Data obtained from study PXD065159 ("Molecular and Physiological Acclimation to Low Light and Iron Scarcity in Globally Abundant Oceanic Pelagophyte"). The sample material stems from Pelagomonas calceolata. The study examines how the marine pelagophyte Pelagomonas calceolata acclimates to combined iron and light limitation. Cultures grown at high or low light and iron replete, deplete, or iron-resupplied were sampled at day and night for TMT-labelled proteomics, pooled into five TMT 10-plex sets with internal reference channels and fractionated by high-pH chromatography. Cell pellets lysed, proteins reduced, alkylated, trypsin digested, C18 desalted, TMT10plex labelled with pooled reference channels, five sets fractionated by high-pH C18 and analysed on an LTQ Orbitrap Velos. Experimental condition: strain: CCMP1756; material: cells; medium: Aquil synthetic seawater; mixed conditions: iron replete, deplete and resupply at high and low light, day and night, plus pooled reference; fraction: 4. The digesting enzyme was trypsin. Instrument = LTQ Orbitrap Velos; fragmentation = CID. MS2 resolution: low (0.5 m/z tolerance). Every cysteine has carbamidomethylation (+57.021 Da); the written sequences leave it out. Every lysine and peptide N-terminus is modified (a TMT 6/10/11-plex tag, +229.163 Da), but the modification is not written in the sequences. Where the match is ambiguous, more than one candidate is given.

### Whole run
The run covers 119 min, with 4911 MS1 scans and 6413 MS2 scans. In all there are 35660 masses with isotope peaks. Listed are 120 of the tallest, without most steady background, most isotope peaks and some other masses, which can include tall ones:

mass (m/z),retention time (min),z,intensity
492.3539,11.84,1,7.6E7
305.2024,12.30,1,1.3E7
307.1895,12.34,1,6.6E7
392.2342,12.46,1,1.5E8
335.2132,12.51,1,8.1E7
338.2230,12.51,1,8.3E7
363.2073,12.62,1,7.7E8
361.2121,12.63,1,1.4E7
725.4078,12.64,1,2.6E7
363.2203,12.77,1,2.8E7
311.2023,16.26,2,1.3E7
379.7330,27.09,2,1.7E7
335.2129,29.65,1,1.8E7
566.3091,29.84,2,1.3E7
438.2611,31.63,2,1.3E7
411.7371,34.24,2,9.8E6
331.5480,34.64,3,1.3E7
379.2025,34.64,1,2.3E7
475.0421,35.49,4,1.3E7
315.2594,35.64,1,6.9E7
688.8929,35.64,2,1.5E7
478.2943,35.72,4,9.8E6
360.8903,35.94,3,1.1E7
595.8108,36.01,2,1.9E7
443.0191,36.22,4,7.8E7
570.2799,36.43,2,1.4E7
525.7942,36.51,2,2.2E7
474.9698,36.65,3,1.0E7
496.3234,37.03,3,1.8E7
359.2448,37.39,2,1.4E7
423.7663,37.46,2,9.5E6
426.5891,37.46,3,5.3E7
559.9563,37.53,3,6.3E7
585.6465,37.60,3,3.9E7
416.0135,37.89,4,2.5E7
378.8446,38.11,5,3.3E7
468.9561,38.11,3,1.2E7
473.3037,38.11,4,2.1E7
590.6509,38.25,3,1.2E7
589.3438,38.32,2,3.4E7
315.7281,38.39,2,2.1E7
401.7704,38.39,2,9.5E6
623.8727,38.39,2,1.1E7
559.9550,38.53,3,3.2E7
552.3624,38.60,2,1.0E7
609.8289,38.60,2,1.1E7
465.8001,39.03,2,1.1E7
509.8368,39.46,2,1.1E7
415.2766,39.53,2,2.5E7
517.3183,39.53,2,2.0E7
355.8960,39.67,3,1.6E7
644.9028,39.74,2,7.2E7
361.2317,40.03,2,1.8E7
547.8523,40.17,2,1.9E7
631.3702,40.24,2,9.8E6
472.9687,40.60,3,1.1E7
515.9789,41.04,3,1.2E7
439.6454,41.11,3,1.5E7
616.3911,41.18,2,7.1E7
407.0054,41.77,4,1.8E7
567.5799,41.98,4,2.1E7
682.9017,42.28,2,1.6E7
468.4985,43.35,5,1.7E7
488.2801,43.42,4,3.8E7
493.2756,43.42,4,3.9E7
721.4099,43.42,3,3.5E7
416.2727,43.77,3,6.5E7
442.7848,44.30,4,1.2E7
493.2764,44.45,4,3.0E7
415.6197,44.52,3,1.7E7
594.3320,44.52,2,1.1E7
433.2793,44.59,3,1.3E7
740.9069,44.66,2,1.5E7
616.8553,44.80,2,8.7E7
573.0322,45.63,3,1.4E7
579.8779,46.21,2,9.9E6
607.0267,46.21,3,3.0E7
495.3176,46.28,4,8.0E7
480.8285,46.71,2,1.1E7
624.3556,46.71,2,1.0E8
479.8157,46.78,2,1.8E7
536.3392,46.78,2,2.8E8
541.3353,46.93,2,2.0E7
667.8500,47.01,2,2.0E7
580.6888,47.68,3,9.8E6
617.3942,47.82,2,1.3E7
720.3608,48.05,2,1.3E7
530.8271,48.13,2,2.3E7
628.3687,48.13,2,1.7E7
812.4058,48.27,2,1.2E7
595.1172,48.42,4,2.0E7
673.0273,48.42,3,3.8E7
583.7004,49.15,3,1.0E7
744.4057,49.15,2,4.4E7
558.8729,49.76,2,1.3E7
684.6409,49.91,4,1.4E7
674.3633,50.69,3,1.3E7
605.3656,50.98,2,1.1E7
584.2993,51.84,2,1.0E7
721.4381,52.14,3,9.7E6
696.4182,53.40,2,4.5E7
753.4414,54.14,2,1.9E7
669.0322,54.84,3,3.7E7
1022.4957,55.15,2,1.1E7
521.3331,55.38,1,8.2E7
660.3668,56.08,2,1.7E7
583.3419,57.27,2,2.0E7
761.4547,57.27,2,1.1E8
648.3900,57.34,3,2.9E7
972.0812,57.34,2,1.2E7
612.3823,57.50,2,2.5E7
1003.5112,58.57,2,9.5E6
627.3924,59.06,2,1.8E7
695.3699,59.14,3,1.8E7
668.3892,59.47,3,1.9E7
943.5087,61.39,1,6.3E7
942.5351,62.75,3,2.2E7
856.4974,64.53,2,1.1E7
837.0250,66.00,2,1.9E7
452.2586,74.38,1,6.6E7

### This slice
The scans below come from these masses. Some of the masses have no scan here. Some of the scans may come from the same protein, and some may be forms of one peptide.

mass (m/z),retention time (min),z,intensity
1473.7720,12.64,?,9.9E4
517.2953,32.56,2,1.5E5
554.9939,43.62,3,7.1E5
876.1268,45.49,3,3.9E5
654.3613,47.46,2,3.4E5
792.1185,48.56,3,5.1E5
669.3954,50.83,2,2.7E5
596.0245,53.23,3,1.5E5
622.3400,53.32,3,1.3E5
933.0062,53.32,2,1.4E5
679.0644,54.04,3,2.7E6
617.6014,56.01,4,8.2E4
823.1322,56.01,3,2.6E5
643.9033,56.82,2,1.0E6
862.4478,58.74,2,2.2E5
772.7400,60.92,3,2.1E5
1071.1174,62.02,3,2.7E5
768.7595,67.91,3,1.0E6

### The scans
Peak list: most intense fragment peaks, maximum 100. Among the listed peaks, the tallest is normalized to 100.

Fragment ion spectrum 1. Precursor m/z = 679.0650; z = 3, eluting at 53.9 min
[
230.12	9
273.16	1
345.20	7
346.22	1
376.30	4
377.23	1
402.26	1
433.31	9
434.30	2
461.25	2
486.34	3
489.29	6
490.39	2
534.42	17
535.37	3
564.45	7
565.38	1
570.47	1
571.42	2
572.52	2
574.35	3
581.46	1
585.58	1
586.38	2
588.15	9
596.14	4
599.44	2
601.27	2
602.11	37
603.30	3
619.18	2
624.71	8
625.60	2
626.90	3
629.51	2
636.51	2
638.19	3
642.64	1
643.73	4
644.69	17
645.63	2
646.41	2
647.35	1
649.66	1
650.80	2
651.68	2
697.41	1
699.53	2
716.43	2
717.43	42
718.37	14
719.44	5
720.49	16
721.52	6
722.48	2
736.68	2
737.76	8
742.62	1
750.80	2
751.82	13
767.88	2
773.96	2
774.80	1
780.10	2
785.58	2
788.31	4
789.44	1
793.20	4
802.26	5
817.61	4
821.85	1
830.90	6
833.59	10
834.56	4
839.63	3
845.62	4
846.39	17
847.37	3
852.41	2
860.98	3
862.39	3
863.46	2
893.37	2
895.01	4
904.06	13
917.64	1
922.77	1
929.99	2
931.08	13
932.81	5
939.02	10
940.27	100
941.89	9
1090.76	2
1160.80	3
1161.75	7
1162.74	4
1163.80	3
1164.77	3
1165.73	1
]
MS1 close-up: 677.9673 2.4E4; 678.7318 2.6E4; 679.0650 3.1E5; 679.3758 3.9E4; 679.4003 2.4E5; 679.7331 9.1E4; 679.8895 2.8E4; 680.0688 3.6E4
Interpreted peaks: 376.30 (y1) | 433.31 (y2) | 534.42 (y3) | 720.49 (y4) | 833.59 (y5) | 596.14 (y6^2) | 773.96 (y10^2) | 817.61 (y11^2) | 846.39 (y12^2) | 345.20 (b1) | 489.29 (b3) | 845.62 (b7) | 602.11 (b8^2) | 751.82 (b10^2) | 574.35 (a4) | 717.43 (b5 or y9^2) | 377.23 (y1 13C) | 434.30 (y2 13C) | 490.39 (b3 13C) | 535.37 (y3 13C) | 721.52 (y4 13C) | 834.56 (y5 13C)
Potential peptides: {"DGSIDAGKLWTGK": 0.99}

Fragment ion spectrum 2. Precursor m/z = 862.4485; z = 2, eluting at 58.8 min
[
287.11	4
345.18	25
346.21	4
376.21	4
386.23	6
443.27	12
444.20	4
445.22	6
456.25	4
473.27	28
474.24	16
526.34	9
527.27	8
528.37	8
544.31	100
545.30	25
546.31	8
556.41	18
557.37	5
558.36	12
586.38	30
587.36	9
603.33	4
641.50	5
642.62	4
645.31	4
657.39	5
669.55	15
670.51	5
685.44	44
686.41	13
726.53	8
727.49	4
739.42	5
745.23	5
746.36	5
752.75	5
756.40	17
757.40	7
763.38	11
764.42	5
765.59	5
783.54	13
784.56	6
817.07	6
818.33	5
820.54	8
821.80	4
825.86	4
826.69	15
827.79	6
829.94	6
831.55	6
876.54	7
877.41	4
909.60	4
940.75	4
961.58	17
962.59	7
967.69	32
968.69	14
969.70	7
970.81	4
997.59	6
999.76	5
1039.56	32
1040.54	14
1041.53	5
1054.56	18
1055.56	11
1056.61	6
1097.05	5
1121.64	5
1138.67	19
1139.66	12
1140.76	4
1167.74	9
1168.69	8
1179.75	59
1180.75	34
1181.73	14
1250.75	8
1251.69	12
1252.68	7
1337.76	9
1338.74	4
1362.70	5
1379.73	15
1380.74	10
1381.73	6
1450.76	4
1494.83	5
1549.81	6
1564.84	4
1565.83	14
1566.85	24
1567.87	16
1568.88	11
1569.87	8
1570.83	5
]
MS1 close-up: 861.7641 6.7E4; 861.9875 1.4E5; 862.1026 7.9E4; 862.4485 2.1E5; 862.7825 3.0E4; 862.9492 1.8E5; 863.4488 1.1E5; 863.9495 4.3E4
Interpreted peaks: 603.33 (y5) | 763.38 (y6) | 876.54 (y7) | 1039.56 (y8) | 1138.67 (y9) | 1251.69 (y10) | 473.27 (b2) | 586.38 (b3) | 685.44 (b4) | 961.58 (b6) | 1121.64 (b7) | 1250.75 (b8) | 1450.76 (b10) | 1549.81 (b11) | 831.55 (b5-NH3) | 445.22 (a2) | 558.36 (a3) | 657.39 (a4) | 820.54 (a5) | 345.18 (b1 or y3) | 1379.73 (y11 or b9) | 587.36 (b3 13C) | 686.41 (b4 13C) | 764.42 (y6 13C) | 877.41 (y7 13C) | 962.59 (b6 13C) | 1040.54 (y8 13C) | 1139.66 (y9 13C) | 1252.68 (y10 13C)
Potential peptides: {"DQLVYLCEEAVR": 0.99}

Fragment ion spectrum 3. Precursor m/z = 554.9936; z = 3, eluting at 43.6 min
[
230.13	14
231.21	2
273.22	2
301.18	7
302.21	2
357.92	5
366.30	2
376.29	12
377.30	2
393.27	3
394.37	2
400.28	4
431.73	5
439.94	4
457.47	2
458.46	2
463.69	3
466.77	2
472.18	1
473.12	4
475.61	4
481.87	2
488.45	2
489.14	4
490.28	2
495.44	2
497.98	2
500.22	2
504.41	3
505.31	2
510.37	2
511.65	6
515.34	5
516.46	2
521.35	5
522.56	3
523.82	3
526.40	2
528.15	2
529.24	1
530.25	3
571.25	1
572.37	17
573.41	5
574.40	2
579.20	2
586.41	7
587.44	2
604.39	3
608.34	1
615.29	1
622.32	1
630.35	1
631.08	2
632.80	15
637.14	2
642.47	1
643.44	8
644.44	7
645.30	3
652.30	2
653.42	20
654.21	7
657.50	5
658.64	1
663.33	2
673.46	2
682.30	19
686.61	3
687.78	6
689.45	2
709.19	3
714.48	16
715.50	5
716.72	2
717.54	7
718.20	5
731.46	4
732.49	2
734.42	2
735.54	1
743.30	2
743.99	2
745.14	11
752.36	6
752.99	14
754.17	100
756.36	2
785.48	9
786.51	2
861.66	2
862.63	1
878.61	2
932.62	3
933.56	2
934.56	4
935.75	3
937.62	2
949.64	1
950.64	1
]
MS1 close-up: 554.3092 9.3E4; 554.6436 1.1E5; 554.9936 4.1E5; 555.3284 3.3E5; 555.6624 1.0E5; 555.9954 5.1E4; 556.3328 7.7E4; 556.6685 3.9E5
Interpreted peaks: 376.29 (y1) | 731.46 (y5) | 439.94 (y6^2) | 632.80 (y11^2) | 682.30 (y12^2) | 301.18 (b1) | 400.28 (b2) | 572.37 (b4) | 643.44 (b5) | 714.48 (b6) | 785.48 (b7) | 515.34 (y2-NH3) | 586.41 (y3-NH3) | 657.50 (y4-NH3) | 273.22 (a1) | 377.30 (y1 13C) | 573.41 (b4 13C) | 587.44 (y3-NH3 13C) | 658.64 (y4-NH3 13C) | 715.50 (b6 13C) | 732.49 (y5 13C) | 786.51 (b7 13C)
Potential peptides: {"AVGDAAAFGAARK": 0.99}

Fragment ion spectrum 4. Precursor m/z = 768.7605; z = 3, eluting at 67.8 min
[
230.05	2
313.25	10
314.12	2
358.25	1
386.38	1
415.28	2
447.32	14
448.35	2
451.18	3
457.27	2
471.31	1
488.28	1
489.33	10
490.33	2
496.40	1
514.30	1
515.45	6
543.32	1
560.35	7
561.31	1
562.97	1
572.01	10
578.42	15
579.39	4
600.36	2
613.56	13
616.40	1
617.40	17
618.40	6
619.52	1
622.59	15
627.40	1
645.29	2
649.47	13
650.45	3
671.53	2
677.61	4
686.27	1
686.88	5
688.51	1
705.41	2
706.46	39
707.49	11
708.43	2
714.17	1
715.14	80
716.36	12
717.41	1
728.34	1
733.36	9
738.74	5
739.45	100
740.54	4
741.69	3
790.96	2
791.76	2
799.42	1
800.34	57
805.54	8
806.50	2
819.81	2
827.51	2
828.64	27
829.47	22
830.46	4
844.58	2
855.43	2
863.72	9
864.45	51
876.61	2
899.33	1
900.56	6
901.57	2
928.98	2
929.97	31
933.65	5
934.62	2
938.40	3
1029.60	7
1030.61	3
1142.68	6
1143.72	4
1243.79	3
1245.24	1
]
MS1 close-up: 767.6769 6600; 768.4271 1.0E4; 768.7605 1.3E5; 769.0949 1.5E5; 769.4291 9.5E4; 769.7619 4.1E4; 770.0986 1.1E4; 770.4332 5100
Interpreted peaks: 447.32 (y2) | 578.42 (y3) | 649.47 (y4) | 706.46 (y5) | 805.54 (y6) | 876.61 (y7) | 933.65 (y8) | 738.74 (y13^2) | 900.56 (b7) | 1029.60 (b8) | 1142.68 (b9) | 572.01 (b9^2) | 1243.79 (b10) | 622.59 (b10^2) | 715.14 (b12^2) | 800.34 (b14^2) | 828.64 (b15^2) | 864.45 (b16^2) | 929.97 (b17^2) | 560.35 (y3-H2O) | 613.56 (b10-H2O^2) | 677.61 (b11-H2O^2) | 617.40 (a4) | 448.35 (y2 13C) | 561.31 (y3-H2O 13C) | 579.39 (y3 13C) | 650.45 (y4 13C) | 707.49 (y5 13C) | 806.50 (y6 13C) | 901.57 (b7 13C) | 934.62 (y8 13C) | 1030.61 (b8 13C) | 1143.72 (b9 13C)
Potential peptides: {"TNEAAIAELTQGAVGAMKA": 0.99}

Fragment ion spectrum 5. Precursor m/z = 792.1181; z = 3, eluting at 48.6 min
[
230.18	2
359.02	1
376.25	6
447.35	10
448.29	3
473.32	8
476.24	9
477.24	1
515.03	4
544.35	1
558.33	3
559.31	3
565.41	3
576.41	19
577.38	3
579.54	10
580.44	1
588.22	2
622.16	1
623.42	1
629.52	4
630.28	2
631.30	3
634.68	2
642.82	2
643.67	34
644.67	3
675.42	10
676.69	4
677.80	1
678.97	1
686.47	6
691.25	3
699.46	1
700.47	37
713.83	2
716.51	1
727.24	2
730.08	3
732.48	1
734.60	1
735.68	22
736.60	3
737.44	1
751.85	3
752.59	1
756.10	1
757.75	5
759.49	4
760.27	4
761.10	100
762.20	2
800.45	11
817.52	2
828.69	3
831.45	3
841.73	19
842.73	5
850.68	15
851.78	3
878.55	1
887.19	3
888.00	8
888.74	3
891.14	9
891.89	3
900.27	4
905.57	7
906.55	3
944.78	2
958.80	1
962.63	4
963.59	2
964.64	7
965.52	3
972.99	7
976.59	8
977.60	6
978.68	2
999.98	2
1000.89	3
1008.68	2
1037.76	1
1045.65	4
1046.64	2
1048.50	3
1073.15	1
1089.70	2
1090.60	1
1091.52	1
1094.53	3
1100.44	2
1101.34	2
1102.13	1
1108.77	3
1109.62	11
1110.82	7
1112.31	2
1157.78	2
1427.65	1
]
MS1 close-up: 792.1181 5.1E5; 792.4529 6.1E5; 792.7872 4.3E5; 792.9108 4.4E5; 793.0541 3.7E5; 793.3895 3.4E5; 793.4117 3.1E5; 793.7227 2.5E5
Interpreted peaks: 376.25 (y1) | 447.35 (y2) | 576.41 (y3) | 675.42 (y4) | 905.57 (y6) | 976.59 (y7) | 1089.70 (y8) | 579.54 (b6^2) | 643.67 (b7^2) | 735.68 (b9^2) | 850.68 (b11^2) | 900.27 (b12^2) | 964.64 (b13^2) | 558.33 (y3-H2O) | 759.49 (y5-NH3) | 841.73 (b11-H2O^2) | 891.14 (b12-H2O^2) | 448.29 (y2 13C) | 577.38 (y3 13C) | 906.55 (y6 13C) | 977.60 (y7 13C) | 1090.60 (y8 13C)
Potential peptides: {"EKTPNEQLAETVEAK": 0.99}

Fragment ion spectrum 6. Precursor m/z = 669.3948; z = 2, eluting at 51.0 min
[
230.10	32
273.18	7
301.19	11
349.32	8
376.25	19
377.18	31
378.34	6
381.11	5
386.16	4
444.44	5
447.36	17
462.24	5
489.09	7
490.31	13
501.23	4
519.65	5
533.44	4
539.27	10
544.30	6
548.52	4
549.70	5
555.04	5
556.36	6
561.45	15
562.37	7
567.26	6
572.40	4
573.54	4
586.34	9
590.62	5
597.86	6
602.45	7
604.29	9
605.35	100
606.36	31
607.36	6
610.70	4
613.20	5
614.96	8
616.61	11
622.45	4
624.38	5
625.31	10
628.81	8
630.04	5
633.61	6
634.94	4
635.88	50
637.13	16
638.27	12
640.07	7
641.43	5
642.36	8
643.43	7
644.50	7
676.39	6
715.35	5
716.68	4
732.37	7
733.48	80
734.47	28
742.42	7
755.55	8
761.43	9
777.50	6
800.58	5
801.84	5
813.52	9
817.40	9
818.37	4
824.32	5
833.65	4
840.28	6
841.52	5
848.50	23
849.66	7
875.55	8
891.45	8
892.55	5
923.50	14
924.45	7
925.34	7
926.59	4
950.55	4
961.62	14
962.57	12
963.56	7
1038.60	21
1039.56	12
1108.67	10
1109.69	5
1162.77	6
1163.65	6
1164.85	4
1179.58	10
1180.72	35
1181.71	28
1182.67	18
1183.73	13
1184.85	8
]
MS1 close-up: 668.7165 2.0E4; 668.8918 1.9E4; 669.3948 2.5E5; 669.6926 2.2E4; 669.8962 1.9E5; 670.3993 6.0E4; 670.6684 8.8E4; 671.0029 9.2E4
Interpreted peaks: 376.25 (y1) | 447.36 (y2) | 561.45 (y3) | 733.48 (y5) | 848.50 (y6) | 961.62 (y7) | 377.18 (b1) | 490.31 (b2) | 605.35 (b3) | 676.39 (b4) | 777.50 (b5) | 891.45 (b6) | 962.57 (b7) | 349.32 (a1) | 378.34 (b1 13C) | 562.37 (y3 13C) | 606.36 (b3 13C) | 734.47 (y5 13C) | 849.66 (y6 13C) | 892.55 (b6 13C) | 963.56 (b7 13C)
Potential peptides: {"FLDATNAK": 0.99}

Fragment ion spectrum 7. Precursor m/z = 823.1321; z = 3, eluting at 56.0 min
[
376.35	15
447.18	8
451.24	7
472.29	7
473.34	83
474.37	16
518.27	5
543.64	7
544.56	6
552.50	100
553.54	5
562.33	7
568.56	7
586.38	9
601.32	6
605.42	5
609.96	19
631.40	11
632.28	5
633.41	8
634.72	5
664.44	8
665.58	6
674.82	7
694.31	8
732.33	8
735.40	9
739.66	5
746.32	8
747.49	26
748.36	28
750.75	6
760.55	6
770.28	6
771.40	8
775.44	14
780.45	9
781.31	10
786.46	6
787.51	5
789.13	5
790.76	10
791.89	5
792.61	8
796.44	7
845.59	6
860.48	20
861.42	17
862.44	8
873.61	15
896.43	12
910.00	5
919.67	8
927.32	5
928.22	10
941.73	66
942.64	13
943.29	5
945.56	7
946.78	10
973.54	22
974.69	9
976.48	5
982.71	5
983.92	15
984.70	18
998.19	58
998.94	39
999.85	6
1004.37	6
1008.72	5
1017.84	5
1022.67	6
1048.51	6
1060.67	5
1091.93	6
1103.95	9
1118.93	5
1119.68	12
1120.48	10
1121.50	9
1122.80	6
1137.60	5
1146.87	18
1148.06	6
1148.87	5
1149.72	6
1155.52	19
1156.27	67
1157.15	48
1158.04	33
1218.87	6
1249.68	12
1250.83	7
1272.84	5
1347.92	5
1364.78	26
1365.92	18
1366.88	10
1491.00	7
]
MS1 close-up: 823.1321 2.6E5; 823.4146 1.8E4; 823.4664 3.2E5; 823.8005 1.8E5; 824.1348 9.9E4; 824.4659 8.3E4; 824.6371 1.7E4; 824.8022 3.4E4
Interpreted peaks: 376.35 (y1) | 473.34 (y2) | 586.38 (y3) | 552.50 (y5^2) | 1218.87 (y6) | 609.96 (y6^2) | 1347.92 (y7) | 748.36 (y8^2) | 562.33 (b4) | 633.41 (b5) | 747.49 (b6) | 860.48 (b7) | 973.54 (b8) | 1249.68 (b10) | 1364.78 (b11) | 941.73 (b13^2) | 998.19 (b14^2) | 605.42 (a5) | 474.37 (y2 13C) | 974.69 (b8 13C) | 1250.83 (b10 13C) | 1365.92 (b11 13C)
Potential peptides: {"GSSTANLIFEDCKIPK": 0.99}

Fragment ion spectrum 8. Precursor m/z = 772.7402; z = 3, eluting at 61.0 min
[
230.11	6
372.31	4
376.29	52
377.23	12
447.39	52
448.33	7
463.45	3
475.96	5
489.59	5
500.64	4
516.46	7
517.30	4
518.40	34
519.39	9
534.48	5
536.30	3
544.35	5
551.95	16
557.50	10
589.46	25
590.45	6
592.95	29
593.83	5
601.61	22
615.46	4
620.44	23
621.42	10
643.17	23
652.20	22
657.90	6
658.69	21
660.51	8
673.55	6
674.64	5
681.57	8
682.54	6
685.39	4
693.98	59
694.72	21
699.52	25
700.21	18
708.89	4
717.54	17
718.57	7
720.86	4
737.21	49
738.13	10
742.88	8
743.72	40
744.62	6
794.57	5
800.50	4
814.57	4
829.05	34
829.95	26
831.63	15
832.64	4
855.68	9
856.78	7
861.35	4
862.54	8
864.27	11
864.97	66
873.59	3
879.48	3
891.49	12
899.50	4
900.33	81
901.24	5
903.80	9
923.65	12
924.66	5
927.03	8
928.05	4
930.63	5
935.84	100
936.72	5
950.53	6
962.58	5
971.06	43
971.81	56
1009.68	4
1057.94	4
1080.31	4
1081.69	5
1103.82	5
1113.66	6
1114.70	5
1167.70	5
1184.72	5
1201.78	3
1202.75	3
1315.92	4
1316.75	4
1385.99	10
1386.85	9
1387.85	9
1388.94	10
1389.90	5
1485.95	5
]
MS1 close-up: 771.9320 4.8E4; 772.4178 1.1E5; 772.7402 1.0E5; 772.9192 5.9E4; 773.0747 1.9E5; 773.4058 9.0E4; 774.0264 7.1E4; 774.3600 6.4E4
Interpreted peaks: 376.29 (y1) | 447.39 (y2) | 518.40 (y3) | 589.46 (y4) | 660.51 (y5) | 717.54 (y6) | 831.63 (y7) | 930.63 (y8) | 879.48 (b6) | 950.53 (b7) | 1113.66 (b8) | 557.50 (b8^2) | 1184.72 (b9) | 592.95 (b9^2) | 658.69 (b10^2) | 693.98 (b11^2) | 743.72 (b12^2) | 800.50 (b13^2) | 900.33 (b16^2) | 935.84 (b17^2) | 971.06 (b18^2) | 699.52 (y6-H2O) | 814.57 (y7-NH3) | 862.54 (b6-NH3) | 855.68 (b15-H2O^2) | 377.23 (y1 13C) | 448.33 (y2 13C) | 519.39 (y3 13C) | 590.45 (y4 13C) | 718.57 (y6 13C) | 832.64 (y7 13C) | 1114.70 (b8 13C)
Potential peptides: {"SQSEAFAYAMAVNGAAAAK": 0.99}

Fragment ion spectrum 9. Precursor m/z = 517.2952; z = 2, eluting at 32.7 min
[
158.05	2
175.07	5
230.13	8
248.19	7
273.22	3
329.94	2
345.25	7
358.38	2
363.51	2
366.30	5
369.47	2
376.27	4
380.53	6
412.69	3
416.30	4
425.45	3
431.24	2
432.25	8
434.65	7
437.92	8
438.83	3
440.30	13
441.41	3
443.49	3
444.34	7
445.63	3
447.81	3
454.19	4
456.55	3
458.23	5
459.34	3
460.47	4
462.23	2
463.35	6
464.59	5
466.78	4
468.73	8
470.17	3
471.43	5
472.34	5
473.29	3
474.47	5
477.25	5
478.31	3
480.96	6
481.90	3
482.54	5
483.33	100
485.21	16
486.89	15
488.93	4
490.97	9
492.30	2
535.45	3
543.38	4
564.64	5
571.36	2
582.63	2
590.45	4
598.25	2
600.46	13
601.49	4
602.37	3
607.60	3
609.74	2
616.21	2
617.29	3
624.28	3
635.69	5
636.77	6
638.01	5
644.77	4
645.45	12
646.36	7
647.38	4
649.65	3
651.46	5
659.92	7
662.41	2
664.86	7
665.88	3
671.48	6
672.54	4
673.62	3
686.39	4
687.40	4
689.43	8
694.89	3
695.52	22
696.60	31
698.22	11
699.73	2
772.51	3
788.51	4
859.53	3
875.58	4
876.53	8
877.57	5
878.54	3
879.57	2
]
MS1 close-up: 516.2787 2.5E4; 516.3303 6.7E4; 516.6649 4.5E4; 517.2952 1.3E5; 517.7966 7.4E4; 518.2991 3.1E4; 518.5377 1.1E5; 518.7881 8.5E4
Interpreted peaks: 590.45 (y6) | 689.43 (y7) | 444.34 (b2) | 543.38 (b3) | 600.46 (b4) | 772.51 (b6) | 859.53 (b7) | 601.49 (b4 13C)
Potential peptides: {"DVVGATSR": 0.90}

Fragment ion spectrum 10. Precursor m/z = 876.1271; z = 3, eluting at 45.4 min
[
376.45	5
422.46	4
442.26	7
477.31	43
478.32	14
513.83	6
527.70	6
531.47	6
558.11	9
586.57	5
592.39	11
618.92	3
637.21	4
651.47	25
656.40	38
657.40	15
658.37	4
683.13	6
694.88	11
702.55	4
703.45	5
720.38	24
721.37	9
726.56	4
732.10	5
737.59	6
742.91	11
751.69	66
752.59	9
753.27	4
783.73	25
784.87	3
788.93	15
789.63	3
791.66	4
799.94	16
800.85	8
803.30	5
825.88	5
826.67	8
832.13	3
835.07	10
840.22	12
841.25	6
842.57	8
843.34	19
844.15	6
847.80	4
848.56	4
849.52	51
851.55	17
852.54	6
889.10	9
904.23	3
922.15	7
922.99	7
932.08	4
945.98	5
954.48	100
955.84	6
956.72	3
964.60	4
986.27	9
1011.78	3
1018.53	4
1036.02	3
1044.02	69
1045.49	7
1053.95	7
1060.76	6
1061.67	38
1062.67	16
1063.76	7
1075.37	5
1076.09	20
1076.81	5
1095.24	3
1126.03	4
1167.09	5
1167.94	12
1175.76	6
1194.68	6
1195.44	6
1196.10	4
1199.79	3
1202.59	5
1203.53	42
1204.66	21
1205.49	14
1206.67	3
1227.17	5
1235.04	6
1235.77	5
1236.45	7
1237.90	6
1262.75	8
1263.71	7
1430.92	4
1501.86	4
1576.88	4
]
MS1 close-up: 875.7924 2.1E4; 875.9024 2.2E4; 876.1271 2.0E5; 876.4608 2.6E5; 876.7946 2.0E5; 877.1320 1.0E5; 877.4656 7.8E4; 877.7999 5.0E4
Interpreted peaks: 376.45 (y1) | 477.31 (y2) | 592.39 (y3) | 851.55 (y5) | 964.60 (y6) | 1061.67 (y7) | 1175.76 (y8) | 1262.75 (y9) | 1011.78 (y14^2) | 1235.77 (b7) | 683.13 (b8^2) | 726.56 (b9^2) | 783.73 (b10^2) | 832.13 (b11^2) | 720.38 (y4 or b4) | 954.48 (y13^2 or b13^2) | 852.54 (y5 13C) | 1062.67 (y7 13C) | 1263.71 (y9 13C)
Potential peptides: {"M[+15.9949]EVDTKGESNPIMQDTK": 0.99}

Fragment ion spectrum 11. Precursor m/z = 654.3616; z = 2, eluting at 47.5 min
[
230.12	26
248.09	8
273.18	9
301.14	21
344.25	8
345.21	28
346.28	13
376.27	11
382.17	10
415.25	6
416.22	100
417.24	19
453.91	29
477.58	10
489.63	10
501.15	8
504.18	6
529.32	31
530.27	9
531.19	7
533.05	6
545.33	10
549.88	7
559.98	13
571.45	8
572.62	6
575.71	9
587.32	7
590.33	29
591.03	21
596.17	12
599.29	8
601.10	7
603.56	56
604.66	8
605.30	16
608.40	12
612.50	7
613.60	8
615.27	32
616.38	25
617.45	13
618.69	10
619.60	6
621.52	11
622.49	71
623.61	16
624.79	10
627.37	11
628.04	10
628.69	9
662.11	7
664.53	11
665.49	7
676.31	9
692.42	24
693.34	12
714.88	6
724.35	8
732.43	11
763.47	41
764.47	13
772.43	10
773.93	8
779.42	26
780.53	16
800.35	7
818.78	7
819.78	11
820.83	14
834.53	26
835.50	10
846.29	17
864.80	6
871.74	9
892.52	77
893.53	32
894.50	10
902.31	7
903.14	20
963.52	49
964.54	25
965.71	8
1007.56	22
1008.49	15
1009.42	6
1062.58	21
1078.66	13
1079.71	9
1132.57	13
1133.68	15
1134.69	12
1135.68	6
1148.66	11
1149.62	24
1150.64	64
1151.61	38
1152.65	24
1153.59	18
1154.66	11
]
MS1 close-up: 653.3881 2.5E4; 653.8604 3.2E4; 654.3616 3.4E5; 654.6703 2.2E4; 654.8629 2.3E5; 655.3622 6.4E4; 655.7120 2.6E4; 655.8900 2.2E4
Interpreted peaks: 345.21 (y3) | 545.33 (y5) | 616.38 (y6) | 779.42 (y7) | 892.52 (y8) | 1007.56 (y9) | 504.18 (y9^2) | 301.14 (b1) | 416.22 (b2) | 529.32 (b3) | 692.42 (b4) | 763.47 (b5) | 834.53 (b6) | 963.52 (b7) | 1062.58 (b8) | 1133.68 (b9) | 599.29 (y6-NH3) | 273.18 (a1) | 417.24 (b2 13C) | 530.27 (b3 13C) | 617.45 (y6 13C) | 693.34 (b4 13C) | 764.47 (b5 13C) | 780.53 (y7 13C) | 835.50 (b6 13C) | 893.53 (y8 13C) | 964.54 (b7 13C) | 1008.49 (y9 13C) | 1134.69 (b9 13C)
Potential peptides: {"ADIYAAEVAR": 0.99}

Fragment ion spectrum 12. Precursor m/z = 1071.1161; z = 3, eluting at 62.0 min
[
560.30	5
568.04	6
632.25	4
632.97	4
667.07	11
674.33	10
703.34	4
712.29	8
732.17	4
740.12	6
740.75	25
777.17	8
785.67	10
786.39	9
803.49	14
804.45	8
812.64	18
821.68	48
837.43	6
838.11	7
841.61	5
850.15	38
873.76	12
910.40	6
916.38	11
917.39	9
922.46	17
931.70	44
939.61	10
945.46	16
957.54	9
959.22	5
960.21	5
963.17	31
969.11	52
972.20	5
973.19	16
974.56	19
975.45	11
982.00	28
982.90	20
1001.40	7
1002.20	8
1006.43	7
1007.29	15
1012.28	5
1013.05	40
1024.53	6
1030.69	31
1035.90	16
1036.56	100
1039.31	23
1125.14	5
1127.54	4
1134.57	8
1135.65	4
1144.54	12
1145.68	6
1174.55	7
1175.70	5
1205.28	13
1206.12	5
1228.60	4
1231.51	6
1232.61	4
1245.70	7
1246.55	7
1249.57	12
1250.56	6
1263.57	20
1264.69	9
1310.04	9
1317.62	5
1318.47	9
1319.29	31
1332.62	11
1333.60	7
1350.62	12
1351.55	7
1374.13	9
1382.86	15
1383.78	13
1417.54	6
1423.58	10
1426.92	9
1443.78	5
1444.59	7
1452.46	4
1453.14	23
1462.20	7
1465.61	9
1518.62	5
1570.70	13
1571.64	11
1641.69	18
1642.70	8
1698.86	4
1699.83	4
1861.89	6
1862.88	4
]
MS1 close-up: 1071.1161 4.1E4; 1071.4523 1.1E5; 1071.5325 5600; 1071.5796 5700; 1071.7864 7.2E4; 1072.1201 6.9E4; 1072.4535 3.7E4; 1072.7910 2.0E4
Interpreted peaks: 963.17 (y9) | 1249.57 (y12) | 1350.62 (y13) | 560.30 (b3) | 674.33 (b4) | 974.56 (b7) | 1134.57 (b8) | 1263.57 (b9) | 1423.58 (b10) | 1698.86 (b13) | 850.15 (b13^2) | 1861.89 (b14) | 931.70 (b14^2) | 982.00 (b15^2) | 1125.14 (b18^2) | 1205.28 (b19^2) | 1318.47 (b21^2) | 1382.86 (b22^2) | 945.46 (y9-H2O) | 1174.55 (y11-H2O) | 1231.51 (y12-H2O) | 957.54 (b7-NH3) | 922.46 (b14-H2O^2) | 973.19 (b15-H2O^2) | 786.39 (b5-NH3 or y8-NH3) | 803.49 (y8 or b5) | 821.68 (b12^2 or y16^2) | 1570.70 (b11 or y15) | 1641.69 (b12 or y16) | 975.45 (b7 13C) | 1135.65 (b8 13C) | 1175.70 (y11-H2O 13C) | 1250.56 (y12 13C) | 1264.69 (b9 13C) | 1351.55 (y13 13C) | 1699.83 (b13 13C) | 1862.88 (b14 13C)
Potential peptides: {"GLCNEGNCECFAGYTGDNCNLQSALAS": 0.99}

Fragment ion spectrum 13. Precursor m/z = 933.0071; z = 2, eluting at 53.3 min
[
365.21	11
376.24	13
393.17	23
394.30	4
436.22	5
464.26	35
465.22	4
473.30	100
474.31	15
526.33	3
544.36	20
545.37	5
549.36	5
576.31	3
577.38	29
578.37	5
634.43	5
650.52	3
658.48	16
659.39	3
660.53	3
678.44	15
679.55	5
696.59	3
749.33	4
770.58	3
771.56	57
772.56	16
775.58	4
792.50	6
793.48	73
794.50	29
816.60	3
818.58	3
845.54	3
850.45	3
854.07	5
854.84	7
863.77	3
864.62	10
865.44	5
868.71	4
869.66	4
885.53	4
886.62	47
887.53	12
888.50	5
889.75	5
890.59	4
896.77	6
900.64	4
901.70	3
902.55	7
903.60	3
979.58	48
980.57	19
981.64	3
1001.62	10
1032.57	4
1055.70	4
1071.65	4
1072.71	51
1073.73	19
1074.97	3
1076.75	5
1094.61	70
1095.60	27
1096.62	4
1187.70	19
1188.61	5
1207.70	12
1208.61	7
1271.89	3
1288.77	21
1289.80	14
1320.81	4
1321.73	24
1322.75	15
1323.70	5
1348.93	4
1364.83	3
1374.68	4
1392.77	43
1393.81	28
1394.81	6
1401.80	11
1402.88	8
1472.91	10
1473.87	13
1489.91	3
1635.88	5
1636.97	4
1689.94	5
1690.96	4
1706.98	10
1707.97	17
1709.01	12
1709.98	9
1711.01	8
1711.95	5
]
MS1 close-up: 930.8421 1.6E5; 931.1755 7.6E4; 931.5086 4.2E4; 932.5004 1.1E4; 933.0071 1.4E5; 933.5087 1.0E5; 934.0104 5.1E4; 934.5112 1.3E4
Interpreted peaks: 376.24 (y1) | 473.30 (y2) | 544.36 (y3) | 658.48 (y4) | 771.56 (y5) | 886.62 (y6) | 1001.62 (y7) | 1072.71 (y8) | 1187.70 (y9) | 1288.77 (y10) | 1401.80 (y11) | 1472.91 (y12) | 393.17 (b1) | 464.26 (b2) | 577.38 (b3) | 678.44 (b4) | 793.48 (b5) | 864.62 (b6) | 979.58 (b7) | 1094.61 (b8) | 1207.70 (b9) | 1321.73 (b10) | 1392.77 (b11) | 1489.91 (b12) | 526.33 (y3-H2O) | 869.66 (y6-NH3) | 1055.70 (y8-NH3) | 775.58 (b5-H2O) | 1374.68 (b11-H2O) | 365.21 (a1) | 549.36 (a3) | 650.52 (a4) | 394.30 (b1 13C) | 465.22 (b2 13C) | 474.31 (y2 13C) | 545.37 (y3 13C) | 578.37 (b3 13C) | 659.39 (y4 13C) | 679.55 (b4 13C) | 772.56 (y5 13C) | 794.50 (b5 13C) | 865.44 (b6 13C) | 887.53 (y6 13C) | 980.57 (b7 13C) | 1073.73 (y8 13C) | 1095.60 (b8 13C) | 1188.61 (y9 13C) | 1208.61 (b9 13C) | 1289.80 (y10 13C) | 1322.75 (b10 13C) | 1393.81 (b11 13C) | 1402.88 (y11 13C)
Potential peptides: {"YALTDADDLNAPK": 0.99}

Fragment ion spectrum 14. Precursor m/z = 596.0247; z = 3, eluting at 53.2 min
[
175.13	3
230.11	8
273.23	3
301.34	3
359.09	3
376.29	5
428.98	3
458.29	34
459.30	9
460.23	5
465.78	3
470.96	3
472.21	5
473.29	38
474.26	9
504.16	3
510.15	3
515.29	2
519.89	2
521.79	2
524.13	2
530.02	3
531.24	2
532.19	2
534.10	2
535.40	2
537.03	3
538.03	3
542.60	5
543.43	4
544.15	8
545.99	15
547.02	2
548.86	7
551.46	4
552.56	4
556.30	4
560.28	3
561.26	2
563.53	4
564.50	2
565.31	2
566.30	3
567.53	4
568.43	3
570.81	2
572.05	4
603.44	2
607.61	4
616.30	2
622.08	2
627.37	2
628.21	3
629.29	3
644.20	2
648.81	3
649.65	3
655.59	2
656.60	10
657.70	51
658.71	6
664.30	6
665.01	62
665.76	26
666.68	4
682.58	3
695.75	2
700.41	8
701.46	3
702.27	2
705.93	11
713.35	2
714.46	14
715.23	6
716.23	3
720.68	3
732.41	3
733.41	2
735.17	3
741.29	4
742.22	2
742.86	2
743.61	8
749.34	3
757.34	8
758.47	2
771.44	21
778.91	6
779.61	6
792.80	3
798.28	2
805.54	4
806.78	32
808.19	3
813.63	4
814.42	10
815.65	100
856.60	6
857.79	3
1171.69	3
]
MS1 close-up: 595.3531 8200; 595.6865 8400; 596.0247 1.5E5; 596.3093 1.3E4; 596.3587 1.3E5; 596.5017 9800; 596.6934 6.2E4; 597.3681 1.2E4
Interpreted peaks: 175.13 (y1) | 458.29 (y4) | 230.11 (y4^2) | 465.78 (y6^2) | 544.15 (y8^2) | 657.70 (y10^2) | 473.29 (b3) | 700.41 (b5) | 757.34 (b6) | 665.01 (b9^2) | 714.46 (b10^2) | 771.44 (b11^2) | 806.78 (b12^2) | 656.60 (b9-NH3^2) | 273.23 (a1) | 459.30 (y4 13C) | 474.26 (b3 13C) | 701.46 (b5 13C) | 758.47 (b6 13C)
Potential peptides: {"AGDLNGVKDVLAR": 0.99}

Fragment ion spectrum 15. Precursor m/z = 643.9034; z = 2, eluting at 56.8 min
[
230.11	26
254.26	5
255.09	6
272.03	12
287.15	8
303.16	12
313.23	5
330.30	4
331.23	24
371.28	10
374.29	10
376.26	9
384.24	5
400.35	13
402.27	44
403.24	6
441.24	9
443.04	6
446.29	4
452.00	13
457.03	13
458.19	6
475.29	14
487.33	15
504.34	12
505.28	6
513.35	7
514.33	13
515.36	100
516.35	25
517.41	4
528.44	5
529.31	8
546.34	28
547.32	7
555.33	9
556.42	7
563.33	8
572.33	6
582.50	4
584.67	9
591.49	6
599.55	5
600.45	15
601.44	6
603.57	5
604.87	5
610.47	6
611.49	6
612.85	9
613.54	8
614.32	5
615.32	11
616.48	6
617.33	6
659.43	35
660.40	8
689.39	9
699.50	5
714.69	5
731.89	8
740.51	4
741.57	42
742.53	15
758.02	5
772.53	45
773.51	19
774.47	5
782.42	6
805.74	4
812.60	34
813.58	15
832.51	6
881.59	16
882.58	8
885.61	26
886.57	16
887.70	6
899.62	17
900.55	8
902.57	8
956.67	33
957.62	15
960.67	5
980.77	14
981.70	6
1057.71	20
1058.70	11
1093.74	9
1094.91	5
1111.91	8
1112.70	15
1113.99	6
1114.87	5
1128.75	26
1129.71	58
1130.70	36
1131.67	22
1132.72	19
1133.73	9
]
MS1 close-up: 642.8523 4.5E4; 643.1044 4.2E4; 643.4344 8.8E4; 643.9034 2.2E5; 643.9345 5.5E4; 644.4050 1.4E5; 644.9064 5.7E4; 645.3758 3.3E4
Interpreted peaks: 475.29 (y4) | 546.34 (y5) | 659.43 (y6) | 330.30 (y6^2) | 772.53 (y7) | 885.61 (y8) | 956.67 (y9) | 331.23 (b1) | 402.27 (b2) | 515.36 (b3) | 741.57 (b5) | 812.60 (b6) | 899.62 (b7) | 1112.70 (b9) | 371.28 (y3-NH3) | 529.31 (y5-NH3) | 384.24 (b2-H2O) | 610.47 (b4-H2O) | 881.59 (b7-H2O) | 980.77 (b8-H2O) | 303.16 (a1) | 374.29 (a2) | 487.33 (a3) | 600.45 (a4) | 403.24 (b2 13C) | 516.35 (b3 13C) | 547.32 (y5 13C) | 660.40 (y6 13C) | 742.53 (b5 13C) | 773.51 (y7 13C) | 813.58 (b6 13C) | 882.58 (b7-H2O 13C) | 886.57 (y8 13C) | 900.55 (b7 13C) | 957.62 (y9 13C) | 981.70 (b8-H2O 13C)
Potential peptides: {"TALLLASVNR": 0.99}

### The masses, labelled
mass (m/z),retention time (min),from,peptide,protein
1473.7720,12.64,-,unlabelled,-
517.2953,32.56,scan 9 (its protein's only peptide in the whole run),DVVGATSR,Uncharacterized protein (A0A8J2SJD9) (rests on one peptide)
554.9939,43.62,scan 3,AVGDAAAFGAARK,EGF-like domain-containing protein (A0A8J2SA68)
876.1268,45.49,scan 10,M[+15.9949]EVDTKGESNPIMQDTK,inorganic diphosphatase (A0A8J2SRR3)
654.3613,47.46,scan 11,ADIYAAEVAR,Mg-protoporphyrin IX chelatase (A0A8J2X0B4)
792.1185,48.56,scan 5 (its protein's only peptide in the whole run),EKTPNEQLAETVEAK,CS domain-containing protein (A0A8J2X161) (rests on one peptide)
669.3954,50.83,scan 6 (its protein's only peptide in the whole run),FLDATNAK,Uncharacterized protein (A0A8J2SEP3) (rests on one peptide)
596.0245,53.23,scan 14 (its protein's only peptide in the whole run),AGDLNGVKDVLAR,PX domain-containing protein (A0A8J2SV33) (rests on one peptide)
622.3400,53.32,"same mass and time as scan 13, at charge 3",YALTDADDLNAPK,Uncharacterized protein (A0A8J2S3I6)
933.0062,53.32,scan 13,YALTDADDLNAPK,Uncharacterized protein (A0A8J2S3I6)
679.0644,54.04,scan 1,DGSIDAGKLWTGK,inorganic diphosphatase (A0A8J2SRR3)
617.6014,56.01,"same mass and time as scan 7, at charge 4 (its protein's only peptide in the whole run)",GSSTANLIFEDCKIPK,"Short-chain specific acyl-CoA dehydrogenase, mitochondrial (A0A8J2SVL1) (rests on one peptide)"
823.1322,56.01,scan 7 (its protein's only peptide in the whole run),GSSTANLIFEDCKIPK,"Short-chain specific acyl-CoA dehydrogenase, mitochondrial (A0A8J2SVL1) (rests on one peptide)"
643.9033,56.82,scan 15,TALLLASVNR,Mg-protoporphyrin IX chelatase (A0A8J2X0B4)
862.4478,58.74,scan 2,DQLVYLCEEAVR,Mg-protoporphyrin IX chelatase (A0A8J2X0B4)
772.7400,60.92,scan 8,SQSEAFAYAMAVNGAAAAK,Uncharacterized protein (A0A8J2S3I6)
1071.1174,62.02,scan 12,GLCNEGNCECFAGYTGDNCNLQSALAS,EGF-like domain-containing protein (A0A8J2SA68)
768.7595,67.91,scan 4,TNEAAIAELTQGAVGAMKA,Mg-protoporphyrin IX chelatase (A0A8J2X0B4)

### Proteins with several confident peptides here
- Scans 1 and 10: 2 peptides of inorganic diphosphatase (PECAL_3P17110, A0A8J2SRR3). These scans cover residues 232-248 and 401-413 of its 413 residues.
- Scans 2, 4, 11 and 15: 4 peptides of Mg-protoporphyrin IX chelatase (PECAL_2P21940, A0A8J2X0B4). These scans cover residues 78-87, 336-347, 355-364 and 749-767 of its 767 residues.
- Scans 3 and 12: 2 peptides of EGF-like domain-containing protein (PECAL_1P08530, A0A8J2SA68). These scans cover residues 236-248 and 704-730 of its 730 residues.
- Scans 8 and 13: 2 peptides of Uncharacterized protein (PECAL_1P06690, A0A8J2S3I6). These scans cover residues 250-281 of its 300 residues.